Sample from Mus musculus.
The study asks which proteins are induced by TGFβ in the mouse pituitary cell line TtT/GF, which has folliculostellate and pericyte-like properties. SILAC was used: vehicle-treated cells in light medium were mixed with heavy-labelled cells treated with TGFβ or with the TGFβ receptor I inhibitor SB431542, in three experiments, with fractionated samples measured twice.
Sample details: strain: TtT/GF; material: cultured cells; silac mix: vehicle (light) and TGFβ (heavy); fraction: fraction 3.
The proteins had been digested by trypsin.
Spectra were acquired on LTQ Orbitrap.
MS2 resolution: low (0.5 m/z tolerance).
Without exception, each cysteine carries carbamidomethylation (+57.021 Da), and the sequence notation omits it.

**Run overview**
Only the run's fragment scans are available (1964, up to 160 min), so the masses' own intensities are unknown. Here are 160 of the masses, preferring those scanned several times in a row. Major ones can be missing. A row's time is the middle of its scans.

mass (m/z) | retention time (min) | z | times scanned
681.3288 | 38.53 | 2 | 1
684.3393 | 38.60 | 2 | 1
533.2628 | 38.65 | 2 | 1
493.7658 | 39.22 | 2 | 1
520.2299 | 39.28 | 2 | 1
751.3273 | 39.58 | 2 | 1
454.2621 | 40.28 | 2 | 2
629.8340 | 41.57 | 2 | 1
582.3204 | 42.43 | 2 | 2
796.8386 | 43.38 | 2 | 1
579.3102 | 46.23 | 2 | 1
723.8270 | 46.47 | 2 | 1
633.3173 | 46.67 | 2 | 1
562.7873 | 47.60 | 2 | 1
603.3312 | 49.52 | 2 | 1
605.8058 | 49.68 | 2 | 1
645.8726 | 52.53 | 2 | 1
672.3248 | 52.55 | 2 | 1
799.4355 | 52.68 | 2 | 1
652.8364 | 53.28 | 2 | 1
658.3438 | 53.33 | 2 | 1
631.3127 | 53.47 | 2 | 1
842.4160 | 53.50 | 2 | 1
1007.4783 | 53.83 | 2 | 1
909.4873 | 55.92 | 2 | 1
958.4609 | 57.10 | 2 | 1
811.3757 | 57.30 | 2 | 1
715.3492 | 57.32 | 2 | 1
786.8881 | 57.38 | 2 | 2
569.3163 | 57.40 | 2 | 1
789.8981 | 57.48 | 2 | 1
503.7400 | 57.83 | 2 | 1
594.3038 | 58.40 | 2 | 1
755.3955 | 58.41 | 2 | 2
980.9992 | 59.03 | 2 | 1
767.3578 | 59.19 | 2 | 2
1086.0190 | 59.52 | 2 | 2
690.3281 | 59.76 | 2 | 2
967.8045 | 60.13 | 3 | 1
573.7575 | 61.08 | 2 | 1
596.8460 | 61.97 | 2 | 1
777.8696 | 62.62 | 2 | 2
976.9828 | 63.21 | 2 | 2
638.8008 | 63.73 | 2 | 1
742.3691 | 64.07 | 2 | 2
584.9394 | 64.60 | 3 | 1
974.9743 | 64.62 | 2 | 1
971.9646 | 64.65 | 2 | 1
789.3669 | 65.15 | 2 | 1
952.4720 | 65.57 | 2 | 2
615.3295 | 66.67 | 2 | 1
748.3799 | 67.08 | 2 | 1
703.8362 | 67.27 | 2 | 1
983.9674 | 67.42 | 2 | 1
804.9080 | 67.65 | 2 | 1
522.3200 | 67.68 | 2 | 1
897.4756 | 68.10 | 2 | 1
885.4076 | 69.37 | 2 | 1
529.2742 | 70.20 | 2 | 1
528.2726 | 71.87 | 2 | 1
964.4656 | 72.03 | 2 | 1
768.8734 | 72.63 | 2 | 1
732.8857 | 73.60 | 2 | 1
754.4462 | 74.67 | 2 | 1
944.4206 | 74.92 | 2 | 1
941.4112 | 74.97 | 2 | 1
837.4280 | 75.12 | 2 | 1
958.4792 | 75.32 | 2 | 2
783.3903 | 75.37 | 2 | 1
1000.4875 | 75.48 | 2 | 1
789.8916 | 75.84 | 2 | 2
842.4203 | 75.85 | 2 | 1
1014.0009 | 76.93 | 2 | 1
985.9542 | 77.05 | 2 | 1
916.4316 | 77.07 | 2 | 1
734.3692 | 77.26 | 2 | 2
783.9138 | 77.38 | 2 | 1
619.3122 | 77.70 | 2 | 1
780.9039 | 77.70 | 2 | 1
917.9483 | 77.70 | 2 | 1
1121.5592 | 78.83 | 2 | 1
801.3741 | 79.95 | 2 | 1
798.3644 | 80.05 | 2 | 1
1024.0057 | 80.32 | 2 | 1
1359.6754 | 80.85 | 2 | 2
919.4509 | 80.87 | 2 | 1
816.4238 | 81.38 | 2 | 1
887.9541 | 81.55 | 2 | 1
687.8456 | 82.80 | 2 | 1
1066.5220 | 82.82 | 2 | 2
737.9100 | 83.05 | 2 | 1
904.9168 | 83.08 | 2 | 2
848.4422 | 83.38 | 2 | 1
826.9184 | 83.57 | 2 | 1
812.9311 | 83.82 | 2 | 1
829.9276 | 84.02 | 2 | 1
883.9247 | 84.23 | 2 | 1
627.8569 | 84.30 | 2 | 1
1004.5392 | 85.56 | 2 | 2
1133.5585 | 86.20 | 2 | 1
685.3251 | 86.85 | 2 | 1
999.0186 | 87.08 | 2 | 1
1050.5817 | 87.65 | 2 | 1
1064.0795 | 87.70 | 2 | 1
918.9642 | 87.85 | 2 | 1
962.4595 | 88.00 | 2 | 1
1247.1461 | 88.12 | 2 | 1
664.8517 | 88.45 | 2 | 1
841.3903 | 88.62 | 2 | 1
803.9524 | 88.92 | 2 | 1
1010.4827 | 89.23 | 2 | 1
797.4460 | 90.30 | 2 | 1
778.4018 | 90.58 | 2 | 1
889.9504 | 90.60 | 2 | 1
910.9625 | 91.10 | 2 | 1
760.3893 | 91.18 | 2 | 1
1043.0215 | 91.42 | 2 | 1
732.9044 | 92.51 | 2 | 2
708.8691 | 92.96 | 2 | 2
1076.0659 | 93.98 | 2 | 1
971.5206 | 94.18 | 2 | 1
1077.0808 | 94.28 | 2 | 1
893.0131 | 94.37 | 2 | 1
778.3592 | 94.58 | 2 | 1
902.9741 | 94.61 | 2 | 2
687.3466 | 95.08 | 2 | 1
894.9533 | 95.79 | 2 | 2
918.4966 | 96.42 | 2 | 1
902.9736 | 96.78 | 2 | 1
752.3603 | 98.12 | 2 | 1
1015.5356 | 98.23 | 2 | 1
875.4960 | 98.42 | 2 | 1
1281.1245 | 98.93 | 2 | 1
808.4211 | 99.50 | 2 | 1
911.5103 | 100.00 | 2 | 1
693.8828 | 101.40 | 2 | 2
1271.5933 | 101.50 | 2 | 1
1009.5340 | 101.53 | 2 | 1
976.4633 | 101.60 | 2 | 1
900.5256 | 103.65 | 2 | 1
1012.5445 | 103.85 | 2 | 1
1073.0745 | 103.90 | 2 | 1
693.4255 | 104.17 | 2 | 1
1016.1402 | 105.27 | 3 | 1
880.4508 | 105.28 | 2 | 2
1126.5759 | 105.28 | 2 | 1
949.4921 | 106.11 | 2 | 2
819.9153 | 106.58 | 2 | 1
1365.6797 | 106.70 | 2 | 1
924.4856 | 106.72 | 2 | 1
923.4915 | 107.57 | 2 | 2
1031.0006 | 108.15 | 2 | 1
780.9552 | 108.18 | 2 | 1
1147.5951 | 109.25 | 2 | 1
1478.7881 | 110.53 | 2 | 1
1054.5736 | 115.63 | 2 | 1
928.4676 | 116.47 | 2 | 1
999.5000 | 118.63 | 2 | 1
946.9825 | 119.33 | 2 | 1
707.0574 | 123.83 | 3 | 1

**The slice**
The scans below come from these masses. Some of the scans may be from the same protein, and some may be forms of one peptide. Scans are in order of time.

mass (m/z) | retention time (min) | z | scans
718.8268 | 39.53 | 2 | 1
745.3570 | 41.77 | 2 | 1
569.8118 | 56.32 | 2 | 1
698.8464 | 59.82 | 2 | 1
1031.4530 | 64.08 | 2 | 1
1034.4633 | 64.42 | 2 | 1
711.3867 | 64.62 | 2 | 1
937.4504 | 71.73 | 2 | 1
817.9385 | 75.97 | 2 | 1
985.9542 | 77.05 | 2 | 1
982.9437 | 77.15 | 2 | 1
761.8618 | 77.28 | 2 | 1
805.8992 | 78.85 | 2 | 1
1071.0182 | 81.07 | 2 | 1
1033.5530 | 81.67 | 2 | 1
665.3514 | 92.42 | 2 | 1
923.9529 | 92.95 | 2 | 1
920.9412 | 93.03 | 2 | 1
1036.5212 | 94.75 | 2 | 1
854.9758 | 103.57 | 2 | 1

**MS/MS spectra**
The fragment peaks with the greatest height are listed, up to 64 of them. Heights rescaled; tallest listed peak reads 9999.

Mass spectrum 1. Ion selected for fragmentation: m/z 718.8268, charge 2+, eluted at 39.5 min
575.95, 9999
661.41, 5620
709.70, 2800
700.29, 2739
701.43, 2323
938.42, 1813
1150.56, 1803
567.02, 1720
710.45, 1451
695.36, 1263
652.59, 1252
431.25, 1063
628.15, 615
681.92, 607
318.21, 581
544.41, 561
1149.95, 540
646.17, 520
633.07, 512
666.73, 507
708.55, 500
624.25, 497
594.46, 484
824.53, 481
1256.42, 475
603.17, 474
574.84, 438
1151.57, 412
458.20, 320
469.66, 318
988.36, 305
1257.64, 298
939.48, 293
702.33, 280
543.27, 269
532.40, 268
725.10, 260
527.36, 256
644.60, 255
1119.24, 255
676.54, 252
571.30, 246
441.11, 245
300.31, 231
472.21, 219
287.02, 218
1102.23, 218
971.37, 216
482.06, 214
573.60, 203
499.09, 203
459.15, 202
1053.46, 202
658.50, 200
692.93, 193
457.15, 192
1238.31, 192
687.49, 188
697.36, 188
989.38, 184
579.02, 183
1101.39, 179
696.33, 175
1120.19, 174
Candidate: DGNPDNETYLHR[Label:13C(6)]
How sure: confident
Could also be: none found
From: ATP-dependent RNA helicase DDX19A (Ddx19a, Q61655)
Labelled peaks: 575.95 = y9++ | 661.41 = y11++ | 709.70 = p-H2O++ | 938.42 = y7 | 1150.56 = y9 | 567.02 = y9-H2O++ | 695.36 = y5 | 652.59 = y11-H2O++ | 431.25 = y3 | 318.21 = y2 | 594.46 = y4 | 824.53 = y6 | 1256.42 = b11 | 1151.57 = y9 13C | 988.36 = b9-H2O | 939.48 = y7 13C | 527.36 = y8++ | 287.02 = b3 | 482.06 = b5-NH3 | 499.09 = b5 | 1053.46 = y8 | 1101.39 = b10-H2O | 696.33 = y5 13C

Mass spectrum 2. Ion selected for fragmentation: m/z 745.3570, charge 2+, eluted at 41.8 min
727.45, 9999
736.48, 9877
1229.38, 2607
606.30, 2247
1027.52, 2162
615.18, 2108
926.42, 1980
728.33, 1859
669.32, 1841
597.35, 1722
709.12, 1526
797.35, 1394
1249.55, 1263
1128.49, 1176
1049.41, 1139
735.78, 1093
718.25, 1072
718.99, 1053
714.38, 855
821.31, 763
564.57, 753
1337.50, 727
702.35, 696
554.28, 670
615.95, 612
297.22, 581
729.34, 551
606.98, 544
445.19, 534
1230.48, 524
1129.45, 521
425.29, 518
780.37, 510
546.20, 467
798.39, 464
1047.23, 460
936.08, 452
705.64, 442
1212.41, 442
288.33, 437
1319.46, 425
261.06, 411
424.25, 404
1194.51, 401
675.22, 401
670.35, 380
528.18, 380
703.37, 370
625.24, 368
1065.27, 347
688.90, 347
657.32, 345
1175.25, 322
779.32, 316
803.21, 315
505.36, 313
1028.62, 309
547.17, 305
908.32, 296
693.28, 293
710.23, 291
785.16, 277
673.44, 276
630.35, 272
Candidate: LFTTTEQDEQGSK[Label:13C(6)]
How sure: confident
Could also be: none found
From: Inositol 1,4,5-trisphosphate-gated calcium channel ITPR3 (Itpr3, P70227)
Labelled peaks: 736.48 = p-H2O++ | 1229.38 = y11 | 606.30 = y11-H2O++ | 1027.52 = y9 | 615.18 = y11++ | 926.42 = y8 | 669.32 = y6 | 797.35 = y7 | 1128.49 = y10 | 821.31 = b7 | 1337.50 = b12 | 554.28 = y5 | 297.22 = y3 | 445.19 = b4-H2O | 1230.48 = y11 13C | 1129.45 = y10 13C | 425.29 = y4 | 780.37 = y7-NH3 | 546.20 = b5-H2O | 798.39 = y7 13C | 261.06 = b2 | 670.35 = y6 13C | 688.90 = y12++ | 779.32 = y7-H2O | 1028.62 = y9 13C | 693.28 = b6

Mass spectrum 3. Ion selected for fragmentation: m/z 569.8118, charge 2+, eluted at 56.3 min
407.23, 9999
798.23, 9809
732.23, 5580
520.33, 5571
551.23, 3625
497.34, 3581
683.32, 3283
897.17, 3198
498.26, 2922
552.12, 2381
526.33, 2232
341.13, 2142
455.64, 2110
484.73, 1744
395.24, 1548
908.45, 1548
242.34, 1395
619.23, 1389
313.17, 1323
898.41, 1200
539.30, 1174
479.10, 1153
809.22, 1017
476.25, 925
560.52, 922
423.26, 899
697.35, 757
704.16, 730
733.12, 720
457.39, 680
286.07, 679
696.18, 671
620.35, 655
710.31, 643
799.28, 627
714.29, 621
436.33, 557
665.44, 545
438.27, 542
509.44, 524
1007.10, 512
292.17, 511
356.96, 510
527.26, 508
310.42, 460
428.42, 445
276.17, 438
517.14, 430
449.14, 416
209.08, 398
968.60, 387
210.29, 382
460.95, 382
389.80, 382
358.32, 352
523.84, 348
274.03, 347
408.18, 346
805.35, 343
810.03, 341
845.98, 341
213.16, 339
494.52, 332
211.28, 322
Candidate: GIAVDYLPER[Label:13C(6)]
How sure: confident
Could also be: none found
From: Prolyl 4-hydroxylase subunit alpha-1 (P4ha1, Q60715)
Labelled peaks: 407.23 = y3 | 798.23 = y6 | 732.23 = b7 | 520.33 = y4 | 683.32 = y5 | 897.17 = y7 | 341.13 = b4 | 484.73 = y8++ | 242.34 = b3 | 619.23 = b6 | 313.17 = a4 | 560.52 = p-H2O++ | 733.12 = b7 13C | 620.35 = b6 13C | 799.28 = y6 13C | 714.29 = b7-H2O | 665.44 = y5-H2O | 438.27 = b5-H2O | 292.17 = y2-H2O | 408.18 = y3 13C

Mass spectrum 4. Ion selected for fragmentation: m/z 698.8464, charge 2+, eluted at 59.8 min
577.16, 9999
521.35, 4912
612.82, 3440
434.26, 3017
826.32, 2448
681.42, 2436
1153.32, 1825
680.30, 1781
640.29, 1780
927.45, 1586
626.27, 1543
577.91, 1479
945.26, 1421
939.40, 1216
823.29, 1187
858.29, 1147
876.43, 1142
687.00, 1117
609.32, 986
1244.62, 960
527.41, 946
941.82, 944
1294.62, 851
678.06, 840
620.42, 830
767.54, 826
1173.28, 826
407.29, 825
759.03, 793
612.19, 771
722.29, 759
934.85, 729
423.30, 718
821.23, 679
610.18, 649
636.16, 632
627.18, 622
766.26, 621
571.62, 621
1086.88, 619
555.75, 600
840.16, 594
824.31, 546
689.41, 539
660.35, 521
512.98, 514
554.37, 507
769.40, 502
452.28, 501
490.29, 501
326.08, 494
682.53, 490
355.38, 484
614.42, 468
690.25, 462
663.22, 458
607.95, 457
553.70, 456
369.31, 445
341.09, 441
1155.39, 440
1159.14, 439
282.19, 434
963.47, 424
Candidate: GDAPECFVSPLAK[Label:13C(6)]
How sure: confident
Could also be: none found
From: Monofunctional C1-tetrahydrofolate synthase, mitochondrial (Mthfd1l, Q3V3R1)
Labelled peaks: 577.16 = y10++ | 521.35 = y5 | 612.82 = y11++ | 434.26 = y4 | 927.45 = y8 | 945.26 = b9-H2O | 858.29 = b8-H2O | 876.43 = b8 | 1244.62 = b12 | 620.42 = y6 | 767.54 = y7 | 612.19 = b6-H2O | 452.28 = b5-H2O | 341.09 = b4 | 1155.39 = b11-H2O | 963.47 = b9

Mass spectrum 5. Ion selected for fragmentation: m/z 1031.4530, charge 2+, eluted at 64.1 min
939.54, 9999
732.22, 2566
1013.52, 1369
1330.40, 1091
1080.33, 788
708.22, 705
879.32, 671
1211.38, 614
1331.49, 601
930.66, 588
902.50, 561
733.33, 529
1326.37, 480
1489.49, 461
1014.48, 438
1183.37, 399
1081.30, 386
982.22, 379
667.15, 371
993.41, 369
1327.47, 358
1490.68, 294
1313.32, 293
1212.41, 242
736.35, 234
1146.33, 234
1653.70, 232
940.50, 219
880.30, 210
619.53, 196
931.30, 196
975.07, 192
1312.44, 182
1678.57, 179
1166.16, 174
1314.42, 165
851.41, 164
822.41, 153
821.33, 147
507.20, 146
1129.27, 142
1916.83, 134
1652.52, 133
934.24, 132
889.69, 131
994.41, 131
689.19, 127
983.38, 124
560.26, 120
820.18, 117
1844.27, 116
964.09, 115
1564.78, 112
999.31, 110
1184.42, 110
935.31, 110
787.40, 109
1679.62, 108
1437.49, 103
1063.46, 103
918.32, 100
Candidate: IAPQYYDMSNFPQCEAK
How sure: confident
Could also be: none found
From: ATP-dependent RNA helicase DHX15 (Dhx15, O35286)
Labelled peaks: 939.54 = y15++ | 732.22 = y6 | 1330.40 = b11 | 1080.33 = y9 | 708.22 = a6 | 879.32 = y7 | 1211.38 = y10 | 1331.49 = b11 13C | 733.33 = y6 13C | 1326.37 = y11 | 1489.49 = y12 | 1183.37 = b10 | 1081.30 = y9 13C | 982.22 = b8 | 993.41 = y8 | 1327.47 = y11 13C | 1490.68 = y12 13C | 1313.32 = b11-NH3 | 1212.41 = y10 13C | 880.30 = y7 13C | 1314.42 = b11-NH3 13C | 994.41 = y8 13C | 983.38 = b8 13C | 1184.42 = b10 13C

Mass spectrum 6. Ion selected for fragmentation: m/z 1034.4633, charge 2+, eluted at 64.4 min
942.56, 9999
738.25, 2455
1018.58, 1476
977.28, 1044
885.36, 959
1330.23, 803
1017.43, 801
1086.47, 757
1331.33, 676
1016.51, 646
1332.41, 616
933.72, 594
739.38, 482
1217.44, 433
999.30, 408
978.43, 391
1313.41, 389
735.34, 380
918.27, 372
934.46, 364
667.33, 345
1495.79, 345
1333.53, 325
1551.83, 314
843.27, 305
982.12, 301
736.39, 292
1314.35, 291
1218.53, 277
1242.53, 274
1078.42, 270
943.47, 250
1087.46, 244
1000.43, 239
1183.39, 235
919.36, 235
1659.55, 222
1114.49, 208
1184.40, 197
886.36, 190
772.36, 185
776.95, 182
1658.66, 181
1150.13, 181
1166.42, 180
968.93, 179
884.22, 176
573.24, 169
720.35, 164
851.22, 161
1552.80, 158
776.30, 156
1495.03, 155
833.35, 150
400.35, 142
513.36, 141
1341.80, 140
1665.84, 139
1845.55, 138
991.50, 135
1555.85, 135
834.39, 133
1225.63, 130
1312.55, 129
Against scan 5, the neutral mass is about 6.02 Da heavier. Shared peaks include scan 5's b10 and b11. Shifted by that mass: scan 5's y6 to 738.25, y7 to 885.36, y8 to 999.30, y9 to 1086.47, y10 to 1217.44.
Candidate: IAPQYYDMSNFPQCEAK[Label:13C(6)]
How sure: confident
Could also be: none found
From: ATP-dependent RNA helicase DHX15 (Dhx15, O35286)
Labelled peaks: 942.56 = y15++ | 738.25 = y6 | 885.36 = y7 | 1330.23 = b11 | 1086.47 = y9 | 1331.33 = b11 13C | 739.38 = y6 13C | 1217.44 = y10 | 999.30 = y8 | 1313.41 = b11-NH3 | 1218.53 = y10 13C | 1087.46 = y9 13C | 1000.43 = y8 13C | 1183.39 = b10 | 1184.40 = b10 13C | 886.36 = y7 13C

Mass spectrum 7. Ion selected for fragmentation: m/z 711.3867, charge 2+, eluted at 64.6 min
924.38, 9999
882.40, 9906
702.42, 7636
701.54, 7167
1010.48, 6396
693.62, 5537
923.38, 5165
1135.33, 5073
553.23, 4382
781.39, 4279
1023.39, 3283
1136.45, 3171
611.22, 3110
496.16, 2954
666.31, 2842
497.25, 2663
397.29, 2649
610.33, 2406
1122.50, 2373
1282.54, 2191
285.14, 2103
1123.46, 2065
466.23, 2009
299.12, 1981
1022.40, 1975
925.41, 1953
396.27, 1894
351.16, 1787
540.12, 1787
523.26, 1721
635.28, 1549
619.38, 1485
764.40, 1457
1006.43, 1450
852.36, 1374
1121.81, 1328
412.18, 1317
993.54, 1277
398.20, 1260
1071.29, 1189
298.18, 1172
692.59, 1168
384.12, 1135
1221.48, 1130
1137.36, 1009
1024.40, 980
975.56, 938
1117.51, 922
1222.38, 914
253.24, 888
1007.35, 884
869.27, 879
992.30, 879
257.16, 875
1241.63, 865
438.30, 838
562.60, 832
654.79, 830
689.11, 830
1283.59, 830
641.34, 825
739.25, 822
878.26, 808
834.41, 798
Candidate: IANLQTDLSDGLR[Label:13C(6)]
How sure: confident
Could also be: none found
From: Filamin-A (Flna, Q8BTM8)
Labelled peaks: 882.40 = y8 | 702.42 = p-H2O++ | 1010.48 = y9 | 553.23 = y5 | 781.39 = y7 | 666.31 = y6 | 466.23 = y4 | 299.12 = b3 | 351.16 = y3 | 540.12 = b5 | 523.26 = b5-NH3 | 619.38 = y11++ | 852.36 = b8-NH3 | 412.18 = b4 | 384.12 = a4 | 1241.63 = b12 | 654.79 = y12++ | 641.34 = b6 | 739.25 = b7-NH3

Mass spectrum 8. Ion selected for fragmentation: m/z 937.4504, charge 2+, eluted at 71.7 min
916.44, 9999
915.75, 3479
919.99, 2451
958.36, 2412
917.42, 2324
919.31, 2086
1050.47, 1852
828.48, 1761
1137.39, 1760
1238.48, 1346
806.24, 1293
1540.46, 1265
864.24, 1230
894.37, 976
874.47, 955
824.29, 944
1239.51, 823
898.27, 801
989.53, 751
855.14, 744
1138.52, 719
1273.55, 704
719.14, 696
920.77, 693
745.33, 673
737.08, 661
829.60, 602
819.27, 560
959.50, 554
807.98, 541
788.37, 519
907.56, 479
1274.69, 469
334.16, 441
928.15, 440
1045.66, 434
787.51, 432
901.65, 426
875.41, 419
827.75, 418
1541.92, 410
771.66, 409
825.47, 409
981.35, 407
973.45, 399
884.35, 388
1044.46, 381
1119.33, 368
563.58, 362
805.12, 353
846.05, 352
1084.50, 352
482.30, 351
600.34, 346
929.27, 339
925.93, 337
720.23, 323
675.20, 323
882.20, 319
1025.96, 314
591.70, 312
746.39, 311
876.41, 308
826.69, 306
Candidate: IMYDLTSK[Label:13C(6)]PPGTTEWE
How sure: fairly confident
Could also be: none found
From: GMP synthase [glutamine-hydrolyzing] (Gmps, Q3THK7)
Labelled peaks: 916.44 = y8 | 958.36 = b8 | 917.42 = y8 13C | 1050.47 = y9 | 1137.39 = y10 | 1238.48 = y11 | 806.24 = b7-H2O | 1540.46 = b14 | 864.24 = b15++ | 824.29 = b7 | 1239.51 = y11 13C | 898.27 = y8-H2O | 1138.52 = y10 13C | 719.14 = b6-H2O | 737.08 = b6 | 819.27 = y7 | 959.50 = b8 13C | 334.16 = y2 | 825.47 = b7 13C | 1119.33 = y10-H2O | 720.23 = b6-H2O 13C

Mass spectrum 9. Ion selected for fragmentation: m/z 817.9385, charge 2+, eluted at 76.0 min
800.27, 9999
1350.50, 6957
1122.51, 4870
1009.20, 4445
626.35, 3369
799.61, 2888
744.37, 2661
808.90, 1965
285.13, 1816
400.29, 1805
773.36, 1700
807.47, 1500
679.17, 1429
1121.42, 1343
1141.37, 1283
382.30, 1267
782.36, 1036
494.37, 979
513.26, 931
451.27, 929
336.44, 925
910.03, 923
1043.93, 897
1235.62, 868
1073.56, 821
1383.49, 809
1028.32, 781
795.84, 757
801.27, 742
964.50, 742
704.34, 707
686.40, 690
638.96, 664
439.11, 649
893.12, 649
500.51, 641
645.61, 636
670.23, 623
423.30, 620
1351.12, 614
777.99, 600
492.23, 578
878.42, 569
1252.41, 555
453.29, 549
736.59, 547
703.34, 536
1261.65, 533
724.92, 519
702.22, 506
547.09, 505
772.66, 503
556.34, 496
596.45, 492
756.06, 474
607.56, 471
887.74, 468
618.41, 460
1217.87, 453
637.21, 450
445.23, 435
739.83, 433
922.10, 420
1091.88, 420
Candidate: FHDIISDAEIEIVK[Label:13C(6)]
How sure: confident
Could also be: none found
From: Prolyl 4-hydroxylase subunit alpha-1 (P4ha1, Q60715)
Labelled peaks: 1350.50 = y12 | 1122.51 = y10 | 1009.20 = y9 | 626.35 = b5 | 744.37 = y13++ | 808.90 = p-H2O++ | 285.13 = b2 | 400.29 = b3 | 807.47 = y7 | 1141.37 = b10 | 382.30 = b3-H2O | 494.37 = y4 | 513.26 = b4 | 1235.62 = y11 | 1383.49 = b12 | 1028.32 = b9 | 736.59 = y6 | 607.56 = y5 | 618.41 = y11++

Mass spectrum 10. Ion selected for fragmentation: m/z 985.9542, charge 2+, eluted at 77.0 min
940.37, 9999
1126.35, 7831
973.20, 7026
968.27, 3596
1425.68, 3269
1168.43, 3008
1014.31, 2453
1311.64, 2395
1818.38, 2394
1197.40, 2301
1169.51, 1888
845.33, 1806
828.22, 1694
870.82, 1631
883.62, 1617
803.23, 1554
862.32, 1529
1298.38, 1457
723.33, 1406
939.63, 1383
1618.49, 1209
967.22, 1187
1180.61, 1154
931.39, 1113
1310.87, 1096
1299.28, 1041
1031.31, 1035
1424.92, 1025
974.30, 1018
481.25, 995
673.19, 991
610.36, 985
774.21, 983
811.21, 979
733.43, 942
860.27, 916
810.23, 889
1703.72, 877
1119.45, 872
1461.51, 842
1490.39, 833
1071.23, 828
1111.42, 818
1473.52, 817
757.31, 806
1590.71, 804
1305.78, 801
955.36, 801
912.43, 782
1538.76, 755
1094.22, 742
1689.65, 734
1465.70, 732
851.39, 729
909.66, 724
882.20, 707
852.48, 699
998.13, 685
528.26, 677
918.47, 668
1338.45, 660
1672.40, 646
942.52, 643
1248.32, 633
Candidate: MVSDINNAWGCLEQAEK[Label:13C(6)]
How sure: confident
Could also be: none found
From: Alpha-actinin-1 (Actn1, Q7TPR4)
Labelled peaks: 940.37 = y8 | 1126.35 = y9 | 1425.68 = y12 | 1014.31 = b9-NH3 | 1311.64 = y11 | 1197.40 = y10 | 845.33 = b8 | 828.22 = b8-NH3 | 870.82 = y15++ | 723.33 = y6 | 1618.49 = b14 | 1031.31 = b9 | 481.25 = y4 | 610.36 = y5 | 774.21 = b7 | 1490.39 = b13 | 1473.52 = b13-NH3 | 757.31 = b7-NH3 | 1538.76 = y13 | 1689.65 = b15 | 528.26 = b5-H2O | 1248.32 = b11

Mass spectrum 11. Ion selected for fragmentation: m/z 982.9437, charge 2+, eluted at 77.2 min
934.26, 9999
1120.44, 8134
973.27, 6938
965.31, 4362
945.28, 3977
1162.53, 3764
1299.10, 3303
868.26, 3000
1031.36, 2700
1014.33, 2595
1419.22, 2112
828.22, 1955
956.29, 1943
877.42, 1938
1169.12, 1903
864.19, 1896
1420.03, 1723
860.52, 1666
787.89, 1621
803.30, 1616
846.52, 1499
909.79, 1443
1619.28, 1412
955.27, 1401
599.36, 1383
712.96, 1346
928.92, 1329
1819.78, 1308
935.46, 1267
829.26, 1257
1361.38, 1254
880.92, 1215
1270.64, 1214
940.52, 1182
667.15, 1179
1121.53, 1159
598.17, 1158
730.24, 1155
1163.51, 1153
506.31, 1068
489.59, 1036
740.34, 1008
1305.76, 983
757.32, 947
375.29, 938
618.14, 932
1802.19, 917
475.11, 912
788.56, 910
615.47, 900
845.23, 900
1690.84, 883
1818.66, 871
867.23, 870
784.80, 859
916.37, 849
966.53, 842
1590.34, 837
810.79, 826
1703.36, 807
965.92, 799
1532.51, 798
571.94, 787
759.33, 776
Against scan 10, the neutral mass is about 6.02 Da lighter. The peaks in common include that scan's b8 and b9. Shifted by that mass: that scan's y4 to 475.11, y8 to 934.26, y9 to 1120.44, y11 to 1305.76, y13 to 1532.51.
Candidate: MVSDINNAWGCLEQAEK
How sure: confident
Could also be: none found
From: Alpha-actinin-1 (Actn1, Q7TPR4)
Labelled peaks: 934.26 = y8 | 1120.44 = y9 | 868.26 = y15++ | 1031.36 = b9 | 1014.33 = b9-NH3 | 828.22 = b8-NH3 | 877.42 = y7 | 829.26 = b8-NH3 13C | 1361.38 = b12 | 1121.53 = y9 13C | 1305.76 = y11 | 757.32 = b7-NH3 | 475.11 = y4 | 845.23 = b8 | 1818.66 = b16 | 916.37 = y8-H2O | 1532.51 = y13

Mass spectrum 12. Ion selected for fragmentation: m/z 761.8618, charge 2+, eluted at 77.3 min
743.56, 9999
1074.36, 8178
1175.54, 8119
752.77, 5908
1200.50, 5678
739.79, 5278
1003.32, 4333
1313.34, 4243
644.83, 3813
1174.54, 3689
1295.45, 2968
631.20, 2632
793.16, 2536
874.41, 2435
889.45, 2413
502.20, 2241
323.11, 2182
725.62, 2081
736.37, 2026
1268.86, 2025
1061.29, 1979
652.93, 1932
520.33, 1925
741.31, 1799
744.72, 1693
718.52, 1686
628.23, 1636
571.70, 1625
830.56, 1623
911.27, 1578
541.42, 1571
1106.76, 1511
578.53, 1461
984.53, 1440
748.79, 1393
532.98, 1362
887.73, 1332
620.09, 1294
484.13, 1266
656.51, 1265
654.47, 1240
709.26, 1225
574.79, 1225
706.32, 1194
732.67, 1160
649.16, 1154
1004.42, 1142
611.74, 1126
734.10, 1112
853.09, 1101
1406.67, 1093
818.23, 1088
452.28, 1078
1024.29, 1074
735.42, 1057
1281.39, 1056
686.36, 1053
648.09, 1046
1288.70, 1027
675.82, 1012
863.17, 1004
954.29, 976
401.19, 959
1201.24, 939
Candidate: SFLTAEDCFELGK[Label:13C(6)]
How sure: confident
Could also be: none found
From: Prolyl 4-hydroxylase subunit alpha-1 (P4ha1, Q60715)
Labelled peaks: 1074.36 = y9 | 1175.54 = y10 | 752.77 = p-H2O++ | 1200.50 = b10 | 1003.32 = y8 | 1313.34 = b11 | 644.83 = y11++ | 1295.45 = b11-H2O | 631.20 = b6-H2O | 874.41 = y7 | 502.20 = b5-H2O or y8++ | 323.11 = y3 | 520.33 = b5 | 741.31 = y6-H2O | 718.52 = y12++ | 649.16 = b6 | 1004.42 = y8 13C | 452.28 = y4 | 1288.70 = y11

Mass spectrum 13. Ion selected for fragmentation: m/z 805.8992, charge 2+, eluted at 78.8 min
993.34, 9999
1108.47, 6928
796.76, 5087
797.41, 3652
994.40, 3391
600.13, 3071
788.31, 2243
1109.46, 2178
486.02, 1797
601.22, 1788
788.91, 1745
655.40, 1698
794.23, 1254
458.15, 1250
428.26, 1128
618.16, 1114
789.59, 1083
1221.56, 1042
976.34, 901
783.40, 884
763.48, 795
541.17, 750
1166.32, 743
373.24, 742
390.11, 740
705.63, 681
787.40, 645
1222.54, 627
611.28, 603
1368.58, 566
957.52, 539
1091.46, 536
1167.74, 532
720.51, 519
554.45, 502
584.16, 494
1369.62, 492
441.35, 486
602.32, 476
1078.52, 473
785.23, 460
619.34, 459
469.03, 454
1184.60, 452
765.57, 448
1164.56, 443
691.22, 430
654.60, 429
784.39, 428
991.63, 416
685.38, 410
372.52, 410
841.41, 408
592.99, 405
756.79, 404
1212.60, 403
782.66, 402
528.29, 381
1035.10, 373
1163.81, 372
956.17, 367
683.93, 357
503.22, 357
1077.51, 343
Candidate: QNFIDPLQNLCDK[Label:13C(6)]
How sure: confident
Could also be: none found
From: Endophilin-A2 (Sh3gl1, Q62419)
Labelled peaks: 993.34 = y8 | 1108.47 = y9 | 796.76 = p-H2O++ | 994.40 = y8 13C | 600.13 = b5-H2O | 1109.46 = y9 13C | 486.02 = b4-NH3 | 655.40 = y5 | 428.26 = y3 | 618.16 = b5 | 1221.56 = y10 | 976.34 = y8-NH3 | 783.40 = y6 | 541.17 = y4 | 373.24 = b3-NH3 | 390.11 = b3 | 1222.54 = y10 13C | 611.28 = y10++ | 1368.58 = y11 | 1091.46 = y9-NH3 | 1369.62 = y11 13C | 619.34 = b5 13C | 784.39 = y6 13C | 503.22 = b4

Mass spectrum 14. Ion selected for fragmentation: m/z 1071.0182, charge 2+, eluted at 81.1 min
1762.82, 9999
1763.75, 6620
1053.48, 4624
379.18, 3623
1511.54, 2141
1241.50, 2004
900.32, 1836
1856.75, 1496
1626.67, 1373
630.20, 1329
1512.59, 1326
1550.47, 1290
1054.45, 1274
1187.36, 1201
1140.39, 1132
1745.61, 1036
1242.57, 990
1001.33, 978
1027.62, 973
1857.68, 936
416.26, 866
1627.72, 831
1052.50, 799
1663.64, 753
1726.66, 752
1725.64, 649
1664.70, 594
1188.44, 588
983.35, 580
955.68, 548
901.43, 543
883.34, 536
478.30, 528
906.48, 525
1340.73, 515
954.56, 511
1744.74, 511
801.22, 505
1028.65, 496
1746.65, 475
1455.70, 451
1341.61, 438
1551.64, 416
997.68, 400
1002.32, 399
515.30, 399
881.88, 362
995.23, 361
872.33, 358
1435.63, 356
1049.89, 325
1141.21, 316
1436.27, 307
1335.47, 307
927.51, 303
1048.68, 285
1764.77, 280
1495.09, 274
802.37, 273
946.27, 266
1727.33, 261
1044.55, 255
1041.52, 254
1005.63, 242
Candidate: FHMVDGNVTGEFTDLVPEK[Label:13C(6)]
How sure: confident
Could also be: none found
From: Activator of 90 kDa heat shock protein ATPase homolog 1 (Ahsa1, Q8BK64)
Labelled peaks: 1762.82 = b16 | 1763.75 = b16 13C | 379.18 = y3 | 1511.54 = y14 | 1241.50 = y11 | 900.32 = b8 | 1856.75 = y17 | 1626.67 = y15 | 630.20 = b5 | 1512.59 = y14 13C | 1550.47 = b14 | 1187.36 = b11 | 1140.39 = y10 | 1745.61 = b16-NH3 | 1242.57 = y11 13C | 1001.33 = b9 | 1857.68 = y17 13C | 1627.72 = y15 13C | 1663.64 = b15 | 1726.66 = y16 13C | 1725.64 = y16 | 1664.70 = b15 13C | 1188.44 = b11 13C | 983.35 = b9-H2O | 901.43 = b8 13C | 883.34 = b8-NH3 | 478.30 = y4 | 1340.73 = y12 | 954.56 = y8 | 1744.74 = b16-H2O | 801.22 = b7 | 1746.65 = b16-NH3 13C | 1341.61 = y12 13C | 1551.64 = b14 13C | 1002.32 = b9 13C | 872.33 = a8 | 1435.63 = b13 | 1141.21 = y10 13C | 802.37 = b7 13C

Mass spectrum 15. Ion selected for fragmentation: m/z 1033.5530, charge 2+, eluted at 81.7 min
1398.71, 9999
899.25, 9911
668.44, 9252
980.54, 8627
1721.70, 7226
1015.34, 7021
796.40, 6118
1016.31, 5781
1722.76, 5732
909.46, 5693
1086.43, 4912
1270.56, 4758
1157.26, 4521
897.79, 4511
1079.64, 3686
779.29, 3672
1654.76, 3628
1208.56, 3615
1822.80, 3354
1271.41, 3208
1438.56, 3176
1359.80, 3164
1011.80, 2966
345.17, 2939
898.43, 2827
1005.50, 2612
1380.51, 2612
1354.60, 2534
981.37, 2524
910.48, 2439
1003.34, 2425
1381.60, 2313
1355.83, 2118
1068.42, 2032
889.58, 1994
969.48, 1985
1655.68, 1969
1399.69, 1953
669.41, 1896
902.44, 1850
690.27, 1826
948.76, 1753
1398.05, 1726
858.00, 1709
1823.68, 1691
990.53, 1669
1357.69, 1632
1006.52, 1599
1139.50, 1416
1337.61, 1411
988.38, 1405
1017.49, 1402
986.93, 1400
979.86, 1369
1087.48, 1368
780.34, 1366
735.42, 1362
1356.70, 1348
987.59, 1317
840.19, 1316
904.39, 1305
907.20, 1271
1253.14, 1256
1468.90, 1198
Candidate: APSGVSETEEVALQPLLTPK
How sure: confident
Could also be: none found
From: Palmitoyltransferase ZDHHC5 (Zdhhc5, Q8VDZ4)
Labelled peaks: 1398.71 = b14 | 668.44 = y6 | 980.54 = y9 | 1721.70 = b17 | 796.40 = y7 | 1722.76 = b17 13C | 909.46 = y8 | 1086.43 = b11 | 1270.56 = b13 | 1079.64 = y10 | 1654.76 = y15 | 1208.56 = y11 | 1822.80 = b18 | 1271.41 = b13 13C | 1438.56 = y13 | 345.17 = y3 | 1380.51 = b14-H2O | 981.37 = y9 13C | 910.48 = y8 13C | 1068.42 = b11-H2O | 1655.68 = y15 13C | 1399.69 = b14 13C | 1823.68 = b18 13C | 1139.50 = b12-H2O | 1337.61 = y12 | 1087.48 = b11 13C | 840.19 = b9-H2O

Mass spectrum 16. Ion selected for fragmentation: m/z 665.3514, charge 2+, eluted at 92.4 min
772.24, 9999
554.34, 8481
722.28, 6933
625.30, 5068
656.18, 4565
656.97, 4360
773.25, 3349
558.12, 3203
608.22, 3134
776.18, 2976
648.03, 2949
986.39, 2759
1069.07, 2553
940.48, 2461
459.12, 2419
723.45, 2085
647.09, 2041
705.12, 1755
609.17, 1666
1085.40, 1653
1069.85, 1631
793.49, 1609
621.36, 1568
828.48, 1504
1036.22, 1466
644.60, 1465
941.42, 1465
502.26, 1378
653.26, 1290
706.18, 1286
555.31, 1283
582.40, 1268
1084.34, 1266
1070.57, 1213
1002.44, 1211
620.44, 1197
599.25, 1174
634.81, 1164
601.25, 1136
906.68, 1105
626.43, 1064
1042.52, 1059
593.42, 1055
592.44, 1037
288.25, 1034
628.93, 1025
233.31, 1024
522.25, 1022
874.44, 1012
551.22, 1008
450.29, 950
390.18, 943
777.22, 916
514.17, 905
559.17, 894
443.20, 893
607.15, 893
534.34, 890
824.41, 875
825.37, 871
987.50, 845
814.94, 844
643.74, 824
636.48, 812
Candidate: MLVDVFAPEFR[Label:13C(6)]
How sure: confident
Could also be: none found
From: WASH complex subunit 4 (Washc4, Q3UMB9)
Labelled peaks: 772.24 = y6 | 554.34 = y4 | 625.30 = y5 | 656.18 = p-H2O++ | 773.25 = y6 13C | 558.12 = b5 | 776.18 = b7 | 986.39 = y8 | 459.12 = b4 | 705.12 = b6 | 1085.40 = y9 | 555.31 = y4 13C | 1002.44 = b9 | 626.43 = y5 13C | 777.22 = b7 13C | 559.17 = b5 13C | 607.15 = y5-H2O | 987.50 = y8 13C

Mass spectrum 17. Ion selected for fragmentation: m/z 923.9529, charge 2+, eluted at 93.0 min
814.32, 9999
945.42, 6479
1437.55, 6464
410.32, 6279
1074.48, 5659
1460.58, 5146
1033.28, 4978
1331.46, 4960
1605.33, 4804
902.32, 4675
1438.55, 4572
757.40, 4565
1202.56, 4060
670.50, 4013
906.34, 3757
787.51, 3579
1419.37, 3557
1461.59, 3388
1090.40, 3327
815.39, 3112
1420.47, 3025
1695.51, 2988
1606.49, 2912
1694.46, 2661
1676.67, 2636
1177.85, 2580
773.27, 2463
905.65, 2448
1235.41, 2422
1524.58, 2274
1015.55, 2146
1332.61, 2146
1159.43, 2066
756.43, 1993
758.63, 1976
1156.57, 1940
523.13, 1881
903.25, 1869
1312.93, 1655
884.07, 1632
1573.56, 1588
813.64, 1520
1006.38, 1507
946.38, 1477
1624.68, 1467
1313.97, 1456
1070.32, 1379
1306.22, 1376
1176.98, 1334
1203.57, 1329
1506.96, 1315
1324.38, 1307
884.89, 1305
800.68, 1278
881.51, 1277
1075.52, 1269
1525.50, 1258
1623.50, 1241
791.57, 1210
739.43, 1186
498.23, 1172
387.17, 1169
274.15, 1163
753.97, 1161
Candidate: SWIEEQEMGSFLSVAK[Label:13C(6)]
How sure: confident
Could also be: none found
From: Cytosol aminopeptidase (Lap3, Q9CPY7)
Labelled peaks: 814.32 = y8 | 945.42 = y9 | 1437.55 = b12 | 410.32 = y4 | 1074.48 = y10 | 1460.58 = y13 | 1033.28 = b8 | 1331.46 = y12 | 902.32 = b7 | 1438.55 = b12 13C | 757.40 = y7 | 1202.56 = y11 | 670.50 = y6 | 787.51 = y14++ | 1461.59 = y13 13C | 1090.40 = b9 | 815.39 = y8 13C | 1676.67 = b15-H2O | 773.27 = b6 | 1524.58 = b13 | 1332.61 = y12 13C | 1159.43 = b10-H2O | 523.13 = y5 | 903.25 = b7 13C | 1573.56 = y14 | 946.38 = y9 13C | 1203.57 = y11 13C | 1324.38 = b11 | 1075.52 = y10 13C | 1525.50 = b13 13C | 739.43 = y7-H2O | 498.23 = b4-H2O | 387.17 = b3 | 274.15 = b2

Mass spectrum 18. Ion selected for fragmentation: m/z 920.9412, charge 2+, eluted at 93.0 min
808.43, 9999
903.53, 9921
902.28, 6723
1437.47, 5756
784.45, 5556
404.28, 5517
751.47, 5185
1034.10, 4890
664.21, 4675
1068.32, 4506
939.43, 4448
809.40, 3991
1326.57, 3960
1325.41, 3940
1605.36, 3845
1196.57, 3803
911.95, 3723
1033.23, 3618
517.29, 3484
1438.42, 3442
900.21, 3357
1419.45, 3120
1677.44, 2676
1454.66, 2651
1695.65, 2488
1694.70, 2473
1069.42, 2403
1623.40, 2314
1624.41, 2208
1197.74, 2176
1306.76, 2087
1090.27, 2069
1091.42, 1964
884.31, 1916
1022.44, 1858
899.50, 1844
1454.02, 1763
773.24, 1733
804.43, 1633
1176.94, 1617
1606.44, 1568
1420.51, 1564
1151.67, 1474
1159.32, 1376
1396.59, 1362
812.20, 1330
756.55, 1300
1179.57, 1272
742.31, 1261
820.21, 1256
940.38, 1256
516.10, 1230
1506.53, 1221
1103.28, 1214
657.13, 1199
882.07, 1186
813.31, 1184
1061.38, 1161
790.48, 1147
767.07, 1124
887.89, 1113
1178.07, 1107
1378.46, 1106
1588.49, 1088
Against scan 17, the neutral mass is about 6.02 Da lighter. Shared peaks include that scan's b6, b7, b8, b9 and b12. Moved by the same mass: that scan's y4 to 404.28, y5 to 517.29, y6 to 664.21, y7 to 751.47, y8 to 808.43.
Candidate: SWIEEQEMGSFLSVAK
How sure: confident
Could also be: none found
From: Cytosol aminopeptidase (Lap3, Q9CPY7)
Labelled peaks: 808.43 = y8 | 902.28 = b7 | 1437.47 = b12 | 784.45 = y14++ | 404.28 = y4 | 751.47 = y7 | 664.21 = y6 | 1068.32 = y10 | 939.43 = y9 | 809.40 = y8 13C | 1326.57 = y12 13C | 1325.41 = y12 | 1196.57 = y11 | 911.95 = p-H2O++ | 1033.23 = b8 | 517.29 = y5 | 1438.42 = b12 13C | 1454.66 = y13 | 1695.65 = b15 13C | 1694.70 = b15 | 1069.42 = y10 13C | 1197.74 = y11 13C | 1090.27 = b9 | 884.31 = b7-H2O | 773.24 = b6 | 1159.32 = b10-H2O | 1179.57 = y11-NH3 | 940.38 = y9 13C | 516.10 = b4 | 1506.53 = b13-H2O | 790.48 = y8-H2O

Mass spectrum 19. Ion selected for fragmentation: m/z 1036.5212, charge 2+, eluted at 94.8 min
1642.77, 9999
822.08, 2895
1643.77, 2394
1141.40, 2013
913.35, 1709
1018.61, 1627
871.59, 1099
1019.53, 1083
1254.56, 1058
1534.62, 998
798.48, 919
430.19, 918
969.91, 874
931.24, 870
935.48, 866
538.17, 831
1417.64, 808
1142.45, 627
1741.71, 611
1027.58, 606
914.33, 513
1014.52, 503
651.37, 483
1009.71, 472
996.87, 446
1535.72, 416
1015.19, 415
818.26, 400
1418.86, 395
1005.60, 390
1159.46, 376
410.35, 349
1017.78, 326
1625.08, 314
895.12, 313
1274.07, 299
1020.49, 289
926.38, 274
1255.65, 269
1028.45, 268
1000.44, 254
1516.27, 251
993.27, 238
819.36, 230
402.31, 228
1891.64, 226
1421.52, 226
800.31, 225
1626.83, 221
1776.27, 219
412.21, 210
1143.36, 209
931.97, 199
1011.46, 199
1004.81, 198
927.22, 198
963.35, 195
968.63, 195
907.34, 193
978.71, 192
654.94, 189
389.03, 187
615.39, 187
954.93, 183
Candidate: TTQVPQYILDDFIQNDR[Label:13C(6)]
How sure: confident
Could also be: none found
From: ATP-dependent RNA helicase A (Dhx9, O70133)
Labelled peaks: 1642.77 = y13 | 822.08 = y13++ | 1643.77 = y13 13C | 1141.40 = y9 | 913.35 = y7 | 871.59 = y14++ | 1254.56 = y10 | 1534.62 = b13 | 798.48 = y6 | 430.19 = b4 | 931.24 = b8 | 935.48 = y15++ | 538.17 = y4 | 1417.64 = y11 | 1741.71 = y14 | 651.37 = y5 | 1535.72 = b13 13C | 818.26 = b7 | 1159.46 = b10 | 410.35 = y3 | 926.38 = y15-H2O++ | 1255.65 = y10 13C | 819.36 = b7 13C | 402.31 = a4 | 1891.64 = b16 | 1421.52 = b12 | 800.31 = b7-H2O | 412.21 = b4-H2O

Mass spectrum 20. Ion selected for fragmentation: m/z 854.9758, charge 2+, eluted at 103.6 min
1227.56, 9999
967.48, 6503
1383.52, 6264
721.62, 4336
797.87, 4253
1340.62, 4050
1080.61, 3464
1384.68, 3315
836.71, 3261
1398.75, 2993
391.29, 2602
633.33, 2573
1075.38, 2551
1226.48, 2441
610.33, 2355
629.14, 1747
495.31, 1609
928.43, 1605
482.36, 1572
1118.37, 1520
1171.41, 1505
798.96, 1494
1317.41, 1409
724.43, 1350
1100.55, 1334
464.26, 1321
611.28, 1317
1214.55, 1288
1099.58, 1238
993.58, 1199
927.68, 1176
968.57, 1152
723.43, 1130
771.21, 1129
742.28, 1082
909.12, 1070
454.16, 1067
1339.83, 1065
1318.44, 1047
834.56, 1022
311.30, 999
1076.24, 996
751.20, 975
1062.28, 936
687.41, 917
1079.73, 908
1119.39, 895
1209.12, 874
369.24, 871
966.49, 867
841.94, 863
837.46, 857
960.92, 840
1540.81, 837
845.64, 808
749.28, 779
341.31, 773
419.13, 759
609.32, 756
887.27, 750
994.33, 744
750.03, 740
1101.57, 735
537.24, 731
Candidate: APSIIFIDELDAIGTK[Label:13C(6)]
How sure: confident
Could also be: none found
From: 26S proteasome regulatory subunit 6A (Psmc3, O88685)
Labelled peaks: 1227.56 = y11 | 967.48 = y9 | 1340.62 = y12 | 1080.61 = y10 | 1398.75 = b13 | 610.33 = y6 | 495.31 = y5 | 482.36 = b5 | 724.43 = b7-H2O | 464.26 = b5-H2O | 1214.55 = b11 | 1099.58 = b10 | 968.57 = y9 13C | 723.43 = y7 | 771.21 = y14++ | 742.28 = b7 | 311.30 = y3 | 369.24 = b4 | 1540.81 = y14 | 341.31 = a4

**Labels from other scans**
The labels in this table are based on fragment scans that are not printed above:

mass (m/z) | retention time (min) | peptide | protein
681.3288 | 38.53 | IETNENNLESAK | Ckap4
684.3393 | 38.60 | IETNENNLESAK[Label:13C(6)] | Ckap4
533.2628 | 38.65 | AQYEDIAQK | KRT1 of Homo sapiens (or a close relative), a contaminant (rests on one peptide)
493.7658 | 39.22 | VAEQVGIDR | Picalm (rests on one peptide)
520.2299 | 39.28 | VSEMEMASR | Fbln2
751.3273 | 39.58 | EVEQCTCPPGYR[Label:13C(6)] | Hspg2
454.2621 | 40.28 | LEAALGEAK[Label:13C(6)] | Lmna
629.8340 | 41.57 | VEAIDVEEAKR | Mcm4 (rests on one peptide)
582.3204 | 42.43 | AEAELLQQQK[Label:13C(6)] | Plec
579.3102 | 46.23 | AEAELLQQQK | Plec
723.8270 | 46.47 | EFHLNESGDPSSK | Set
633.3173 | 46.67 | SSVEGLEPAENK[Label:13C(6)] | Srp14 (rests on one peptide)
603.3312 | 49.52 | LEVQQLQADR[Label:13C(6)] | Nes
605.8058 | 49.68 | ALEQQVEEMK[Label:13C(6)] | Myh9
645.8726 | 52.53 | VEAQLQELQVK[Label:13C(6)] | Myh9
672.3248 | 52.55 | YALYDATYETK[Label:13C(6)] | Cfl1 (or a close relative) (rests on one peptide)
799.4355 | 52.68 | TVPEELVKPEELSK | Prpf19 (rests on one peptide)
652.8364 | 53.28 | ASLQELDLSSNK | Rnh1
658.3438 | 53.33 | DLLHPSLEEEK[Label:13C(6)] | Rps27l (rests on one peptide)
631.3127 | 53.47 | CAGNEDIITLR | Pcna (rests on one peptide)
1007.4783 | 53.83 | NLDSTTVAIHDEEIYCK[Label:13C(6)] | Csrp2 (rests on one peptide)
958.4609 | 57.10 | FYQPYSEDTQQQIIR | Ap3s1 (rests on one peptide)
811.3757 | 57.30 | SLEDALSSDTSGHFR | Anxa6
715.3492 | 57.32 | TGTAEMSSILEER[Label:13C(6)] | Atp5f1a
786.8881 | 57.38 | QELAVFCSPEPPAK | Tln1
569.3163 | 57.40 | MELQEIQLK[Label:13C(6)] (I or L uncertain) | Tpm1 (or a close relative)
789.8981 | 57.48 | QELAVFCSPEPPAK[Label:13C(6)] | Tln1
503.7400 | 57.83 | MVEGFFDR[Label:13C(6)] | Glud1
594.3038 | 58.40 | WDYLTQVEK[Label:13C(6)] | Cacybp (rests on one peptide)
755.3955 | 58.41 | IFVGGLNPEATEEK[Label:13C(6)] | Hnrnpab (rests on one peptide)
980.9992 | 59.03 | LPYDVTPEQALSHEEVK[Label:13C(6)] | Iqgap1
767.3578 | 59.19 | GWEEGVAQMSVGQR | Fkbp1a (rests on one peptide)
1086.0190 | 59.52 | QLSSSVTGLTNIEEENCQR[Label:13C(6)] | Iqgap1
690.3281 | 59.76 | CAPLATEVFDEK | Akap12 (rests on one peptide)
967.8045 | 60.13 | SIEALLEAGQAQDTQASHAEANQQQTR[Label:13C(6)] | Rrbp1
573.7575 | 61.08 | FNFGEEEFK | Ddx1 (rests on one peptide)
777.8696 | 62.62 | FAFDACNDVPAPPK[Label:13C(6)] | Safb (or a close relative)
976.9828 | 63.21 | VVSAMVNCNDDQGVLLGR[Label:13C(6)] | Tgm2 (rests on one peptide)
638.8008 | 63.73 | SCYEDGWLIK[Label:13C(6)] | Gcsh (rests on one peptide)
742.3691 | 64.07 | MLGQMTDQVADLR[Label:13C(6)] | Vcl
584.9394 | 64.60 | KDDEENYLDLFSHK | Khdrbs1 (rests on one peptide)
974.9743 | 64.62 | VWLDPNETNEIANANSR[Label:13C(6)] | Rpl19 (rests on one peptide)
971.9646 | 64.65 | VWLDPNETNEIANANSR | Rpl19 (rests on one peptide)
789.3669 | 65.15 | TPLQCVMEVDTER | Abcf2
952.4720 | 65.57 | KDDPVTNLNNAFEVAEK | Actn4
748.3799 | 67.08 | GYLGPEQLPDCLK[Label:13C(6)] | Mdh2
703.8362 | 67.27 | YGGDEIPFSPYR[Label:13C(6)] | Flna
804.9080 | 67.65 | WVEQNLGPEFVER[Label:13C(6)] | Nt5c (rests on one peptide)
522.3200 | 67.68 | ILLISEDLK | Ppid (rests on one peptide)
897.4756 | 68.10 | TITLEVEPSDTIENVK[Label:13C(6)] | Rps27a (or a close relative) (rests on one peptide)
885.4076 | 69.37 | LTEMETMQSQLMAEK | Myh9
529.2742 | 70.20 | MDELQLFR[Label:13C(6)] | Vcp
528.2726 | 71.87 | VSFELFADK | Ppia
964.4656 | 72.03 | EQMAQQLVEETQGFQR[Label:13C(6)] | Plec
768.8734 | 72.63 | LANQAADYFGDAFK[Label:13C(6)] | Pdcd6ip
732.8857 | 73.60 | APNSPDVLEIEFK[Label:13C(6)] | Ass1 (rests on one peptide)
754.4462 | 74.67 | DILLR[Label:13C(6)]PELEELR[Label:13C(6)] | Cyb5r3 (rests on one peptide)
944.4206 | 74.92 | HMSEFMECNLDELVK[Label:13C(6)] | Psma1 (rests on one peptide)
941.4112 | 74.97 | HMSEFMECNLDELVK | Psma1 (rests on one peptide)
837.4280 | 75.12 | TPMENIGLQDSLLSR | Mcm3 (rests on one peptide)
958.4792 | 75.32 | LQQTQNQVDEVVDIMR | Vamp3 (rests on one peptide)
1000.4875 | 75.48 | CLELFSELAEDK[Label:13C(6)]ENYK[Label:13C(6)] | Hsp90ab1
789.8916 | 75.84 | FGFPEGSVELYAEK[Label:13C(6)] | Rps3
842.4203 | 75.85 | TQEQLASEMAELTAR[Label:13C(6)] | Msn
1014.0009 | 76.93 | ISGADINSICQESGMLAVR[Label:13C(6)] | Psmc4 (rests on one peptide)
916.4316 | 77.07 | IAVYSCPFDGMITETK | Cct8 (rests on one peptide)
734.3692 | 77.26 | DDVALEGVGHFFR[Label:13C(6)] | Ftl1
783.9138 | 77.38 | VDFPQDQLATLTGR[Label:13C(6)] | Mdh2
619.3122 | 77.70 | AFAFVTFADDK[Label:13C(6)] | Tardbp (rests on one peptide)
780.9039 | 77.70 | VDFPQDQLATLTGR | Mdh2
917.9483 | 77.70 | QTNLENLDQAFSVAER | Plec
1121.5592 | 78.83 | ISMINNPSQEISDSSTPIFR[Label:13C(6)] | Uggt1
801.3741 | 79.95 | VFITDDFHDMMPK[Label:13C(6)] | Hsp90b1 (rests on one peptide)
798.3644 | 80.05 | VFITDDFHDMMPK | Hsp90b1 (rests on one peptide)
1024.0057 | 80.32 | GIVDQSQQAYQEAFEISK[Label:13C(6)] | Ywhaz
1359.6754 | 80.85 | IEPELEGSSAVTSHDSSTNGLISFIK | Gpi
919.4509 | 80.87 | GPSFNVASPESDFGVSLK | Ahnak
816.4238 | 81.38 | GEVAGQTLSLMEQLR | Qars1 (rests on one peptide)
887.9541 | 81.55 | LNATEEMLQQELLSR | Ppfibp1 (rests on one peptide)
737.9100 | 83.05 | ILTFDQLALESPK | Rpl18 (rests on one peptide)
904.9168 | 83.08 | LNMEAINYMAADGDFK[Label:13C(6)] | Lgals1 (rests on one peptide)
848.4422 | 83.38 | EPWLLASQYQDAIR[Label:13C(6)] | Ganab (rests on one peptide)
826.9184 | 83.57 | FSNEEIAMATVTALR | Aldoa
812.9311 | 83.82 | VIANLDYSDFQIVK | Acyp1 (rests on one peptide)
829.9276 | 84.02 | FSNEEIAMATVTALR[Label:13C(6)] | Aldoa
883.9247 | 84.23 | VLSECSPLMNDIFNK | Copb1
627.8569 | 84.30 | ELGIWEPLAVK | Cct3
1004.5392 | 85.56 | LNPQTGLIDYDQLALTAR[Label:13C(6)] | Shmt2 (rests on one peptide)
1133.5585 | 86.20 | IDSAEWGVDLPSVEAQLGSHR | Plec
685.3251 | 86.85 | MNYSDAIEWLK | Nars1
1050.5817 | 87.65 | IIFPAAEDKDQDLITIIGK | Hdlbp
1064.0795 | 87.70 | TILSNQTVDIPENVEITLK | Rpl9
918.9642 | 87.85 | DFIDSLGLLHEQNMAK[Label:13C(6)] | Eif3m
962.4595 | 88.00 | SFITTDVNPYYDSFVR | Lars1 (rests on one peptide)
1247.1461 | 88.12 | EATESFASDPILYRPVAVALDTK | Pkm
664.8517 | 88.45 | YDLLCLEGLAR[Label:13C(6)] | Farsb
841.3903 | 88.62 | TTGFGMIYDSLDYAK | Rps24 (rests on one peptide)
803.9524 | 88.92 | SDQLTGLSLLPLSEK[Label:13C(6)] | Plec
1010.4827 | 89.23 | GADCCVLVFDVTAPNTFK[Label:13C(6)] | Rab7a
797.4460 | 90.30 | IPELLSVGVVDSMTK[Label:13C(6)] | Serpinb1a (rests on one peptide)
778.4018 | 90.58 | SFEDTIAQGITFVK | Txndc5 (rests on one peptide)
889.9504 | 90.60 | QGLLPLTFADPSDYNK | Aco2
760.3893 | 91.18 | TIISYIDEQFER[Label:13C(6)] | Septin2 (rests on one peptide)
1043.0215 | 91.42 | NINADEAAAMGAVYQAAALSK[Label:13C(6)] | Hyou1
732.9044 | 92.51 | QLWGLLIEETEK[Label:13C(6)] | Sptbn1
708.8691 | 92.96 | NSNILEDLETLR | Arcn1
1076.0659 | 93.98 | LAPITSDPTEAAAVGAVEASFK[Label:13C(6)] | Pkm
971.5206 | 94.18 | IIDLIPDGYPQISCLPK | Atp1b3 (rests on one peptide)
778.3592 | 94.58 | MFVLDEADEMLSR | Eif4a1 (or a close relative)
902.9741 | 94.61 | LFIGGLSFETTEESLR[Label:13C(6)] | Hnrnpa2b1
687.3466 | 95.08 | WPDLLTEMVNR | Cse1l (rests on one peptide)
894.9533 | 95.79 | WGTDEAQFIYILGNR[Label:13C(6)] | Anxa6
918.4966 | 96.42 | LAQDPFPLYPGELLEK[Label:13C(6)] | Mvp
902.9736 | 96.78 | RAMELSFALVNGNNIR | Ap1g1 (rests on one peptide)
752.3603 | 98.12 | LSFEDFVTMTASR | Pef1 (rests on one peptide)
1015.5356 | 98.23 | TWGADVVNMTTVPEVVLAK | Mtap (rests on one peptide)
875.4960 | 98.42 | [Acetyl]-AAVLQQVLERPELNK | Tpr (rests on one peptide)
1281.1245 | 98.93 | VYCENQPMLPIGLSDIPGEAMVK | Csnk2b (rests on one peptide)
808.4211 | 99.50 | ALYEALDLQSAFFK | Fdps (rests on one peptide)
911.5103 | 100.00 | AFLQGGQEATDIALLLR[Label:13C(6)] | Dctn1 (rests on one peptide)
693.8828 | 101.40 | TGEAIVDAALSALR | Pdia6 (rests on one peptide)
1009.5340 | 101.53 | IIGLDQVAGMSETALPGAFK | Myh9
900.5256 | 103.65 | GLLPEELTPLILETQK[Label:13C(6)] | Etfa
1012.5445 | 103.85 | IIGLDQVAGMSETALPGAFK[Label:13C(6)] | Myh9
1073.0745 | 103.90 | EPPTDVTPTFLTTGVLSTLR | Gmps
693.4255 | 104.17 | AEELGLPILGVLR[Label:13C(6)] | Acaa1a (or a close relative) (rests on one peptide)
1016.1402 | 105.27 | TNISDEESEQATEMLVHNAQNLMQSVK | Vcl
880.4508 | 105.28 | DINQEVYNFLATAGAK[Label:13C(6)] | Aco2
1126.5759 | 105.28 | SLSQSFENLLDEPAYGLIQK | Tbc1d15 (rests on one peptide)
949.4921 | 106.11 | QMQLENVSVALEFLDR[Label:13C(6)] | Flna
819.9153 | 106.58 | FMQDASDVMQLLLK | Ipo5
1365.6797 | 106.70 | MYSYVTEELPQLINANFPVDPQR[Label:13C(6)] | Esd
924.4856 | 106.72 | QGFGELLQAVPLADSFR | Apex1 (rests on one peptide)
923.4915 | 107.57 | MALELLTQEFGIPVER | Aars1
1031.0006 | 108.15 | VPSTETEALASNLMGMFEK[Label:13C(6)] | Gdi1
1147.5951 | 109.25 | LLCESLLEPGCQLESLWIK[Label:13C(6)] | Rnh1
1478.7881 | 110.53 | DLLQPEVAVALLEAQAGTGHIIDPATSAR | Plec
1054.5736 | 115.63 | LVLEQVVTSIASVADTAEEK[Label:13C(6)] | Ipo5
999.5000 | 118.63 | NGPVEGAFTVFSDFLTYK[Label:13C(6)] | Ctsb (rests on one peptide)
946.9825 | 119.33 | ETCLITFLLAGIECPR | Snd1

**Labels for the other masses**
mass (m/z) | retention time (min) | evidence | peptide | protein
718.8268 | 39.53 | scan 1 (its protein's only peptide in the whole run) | DGNPDNETYLHR[Label:13C(6)] | Ddx19a (rests on one peptide)
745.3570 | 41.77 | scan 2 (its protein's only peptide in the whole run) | LFTTTEQDEQGSK[Label:13C(6)] | Itpr3 (rests on one peptide)
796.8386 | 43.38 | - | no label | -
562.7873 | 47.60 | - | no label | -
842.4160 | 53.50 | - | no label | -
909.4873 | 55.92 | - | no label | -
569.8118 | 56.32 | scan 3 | GIAVDYLPER[Label:13C(6)] | P4ha1
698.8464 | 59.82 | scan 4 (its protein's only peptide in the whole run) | GDAPECFVSPLAK[Label:13C(6)] | Mthfd1l (rests on one peptide)
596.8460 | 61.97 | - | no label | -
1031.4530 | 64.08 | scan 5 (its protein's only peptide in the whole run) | IAPQYYDMSNFPQCEAK | Dhx15 (rests on one peptide)
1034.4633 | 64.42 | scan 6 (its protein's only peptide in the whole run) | IAPQYYDMSNFPQCEAK[Label:13C(6)] | Dhx15 (rests on one peptide)
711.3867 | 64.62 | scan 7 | IANLQTDLSDGLR[Label:13C(6)] | Flna
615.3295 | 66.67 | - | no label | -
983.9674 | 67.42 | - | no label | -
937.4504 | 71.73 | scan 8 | IMYDLTSK[Label:13C(6)]PPGTTEWE | Gmps
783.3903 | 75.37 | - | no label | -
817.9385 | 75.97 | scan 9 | FHDIISDAEIEIVK[Label:13C(6)] | P4ha1
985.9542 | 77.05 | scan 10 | MVSDINNAWGCLEQAEK[Label:13C(6)] | Actn1
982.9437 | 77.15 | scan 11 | MVSDINNAWGCLEQAEK | Actn1
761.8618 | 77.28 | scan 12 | SFLTAEDCFELGK[Label:13C(6)] | P4ha1
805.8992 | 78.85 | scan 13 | QNFIDPLQNLCDK[Label:13C(6)] | Sh3gl1
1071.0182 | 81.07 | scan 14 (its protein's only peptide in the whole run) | FHMVDGNVTGEFTDLVPEK[Label:13C(6)] | Ahsa1 (rests on one peptide)
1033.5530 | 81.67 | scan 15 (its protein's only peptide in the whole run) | APSGVSETEEVALQPLLTPK | Zdhhc5 (rests on one peptide)
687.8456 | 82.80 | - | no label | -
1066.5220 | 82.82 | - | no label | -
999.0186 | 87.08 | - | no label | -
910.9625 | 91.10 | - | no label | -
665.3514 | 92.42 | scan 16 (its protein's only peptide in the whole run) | MLVDVFAPEFR[Label:13C(6)] | Washc4 (rests on one peptide)
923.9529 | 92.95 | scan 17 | SWIEEQEMGSFLSVAK[Label:13C(6)] | Lap3
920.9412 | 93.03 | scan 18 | SWIEEQEMGSFLSVAK | Lap3
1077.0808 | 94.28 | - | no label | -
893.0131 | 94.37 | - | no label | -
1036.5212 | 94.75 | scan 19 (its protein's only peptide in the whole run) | TTQVPQYILDDFIQNDR[Label:13C(6)] | Dhx9 (rests on one peptide)
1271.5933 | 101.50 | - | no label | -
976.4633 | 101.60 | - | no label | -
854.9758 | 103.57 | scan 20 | APSIIFIDELDAIGTK[Label:13C(6)] | Psmc3
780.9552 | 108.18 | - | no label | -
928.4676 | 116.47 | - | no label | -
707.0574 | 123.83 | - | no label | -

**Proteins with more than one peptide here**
- Scans 3, 9 and 12: 3 peptides of Prolyl 4-hydroxylase subunit alpha-1 (P4ha1, Q60715). These scans cover residues 160-172, 277-286 and 340-353 of its 534 residues.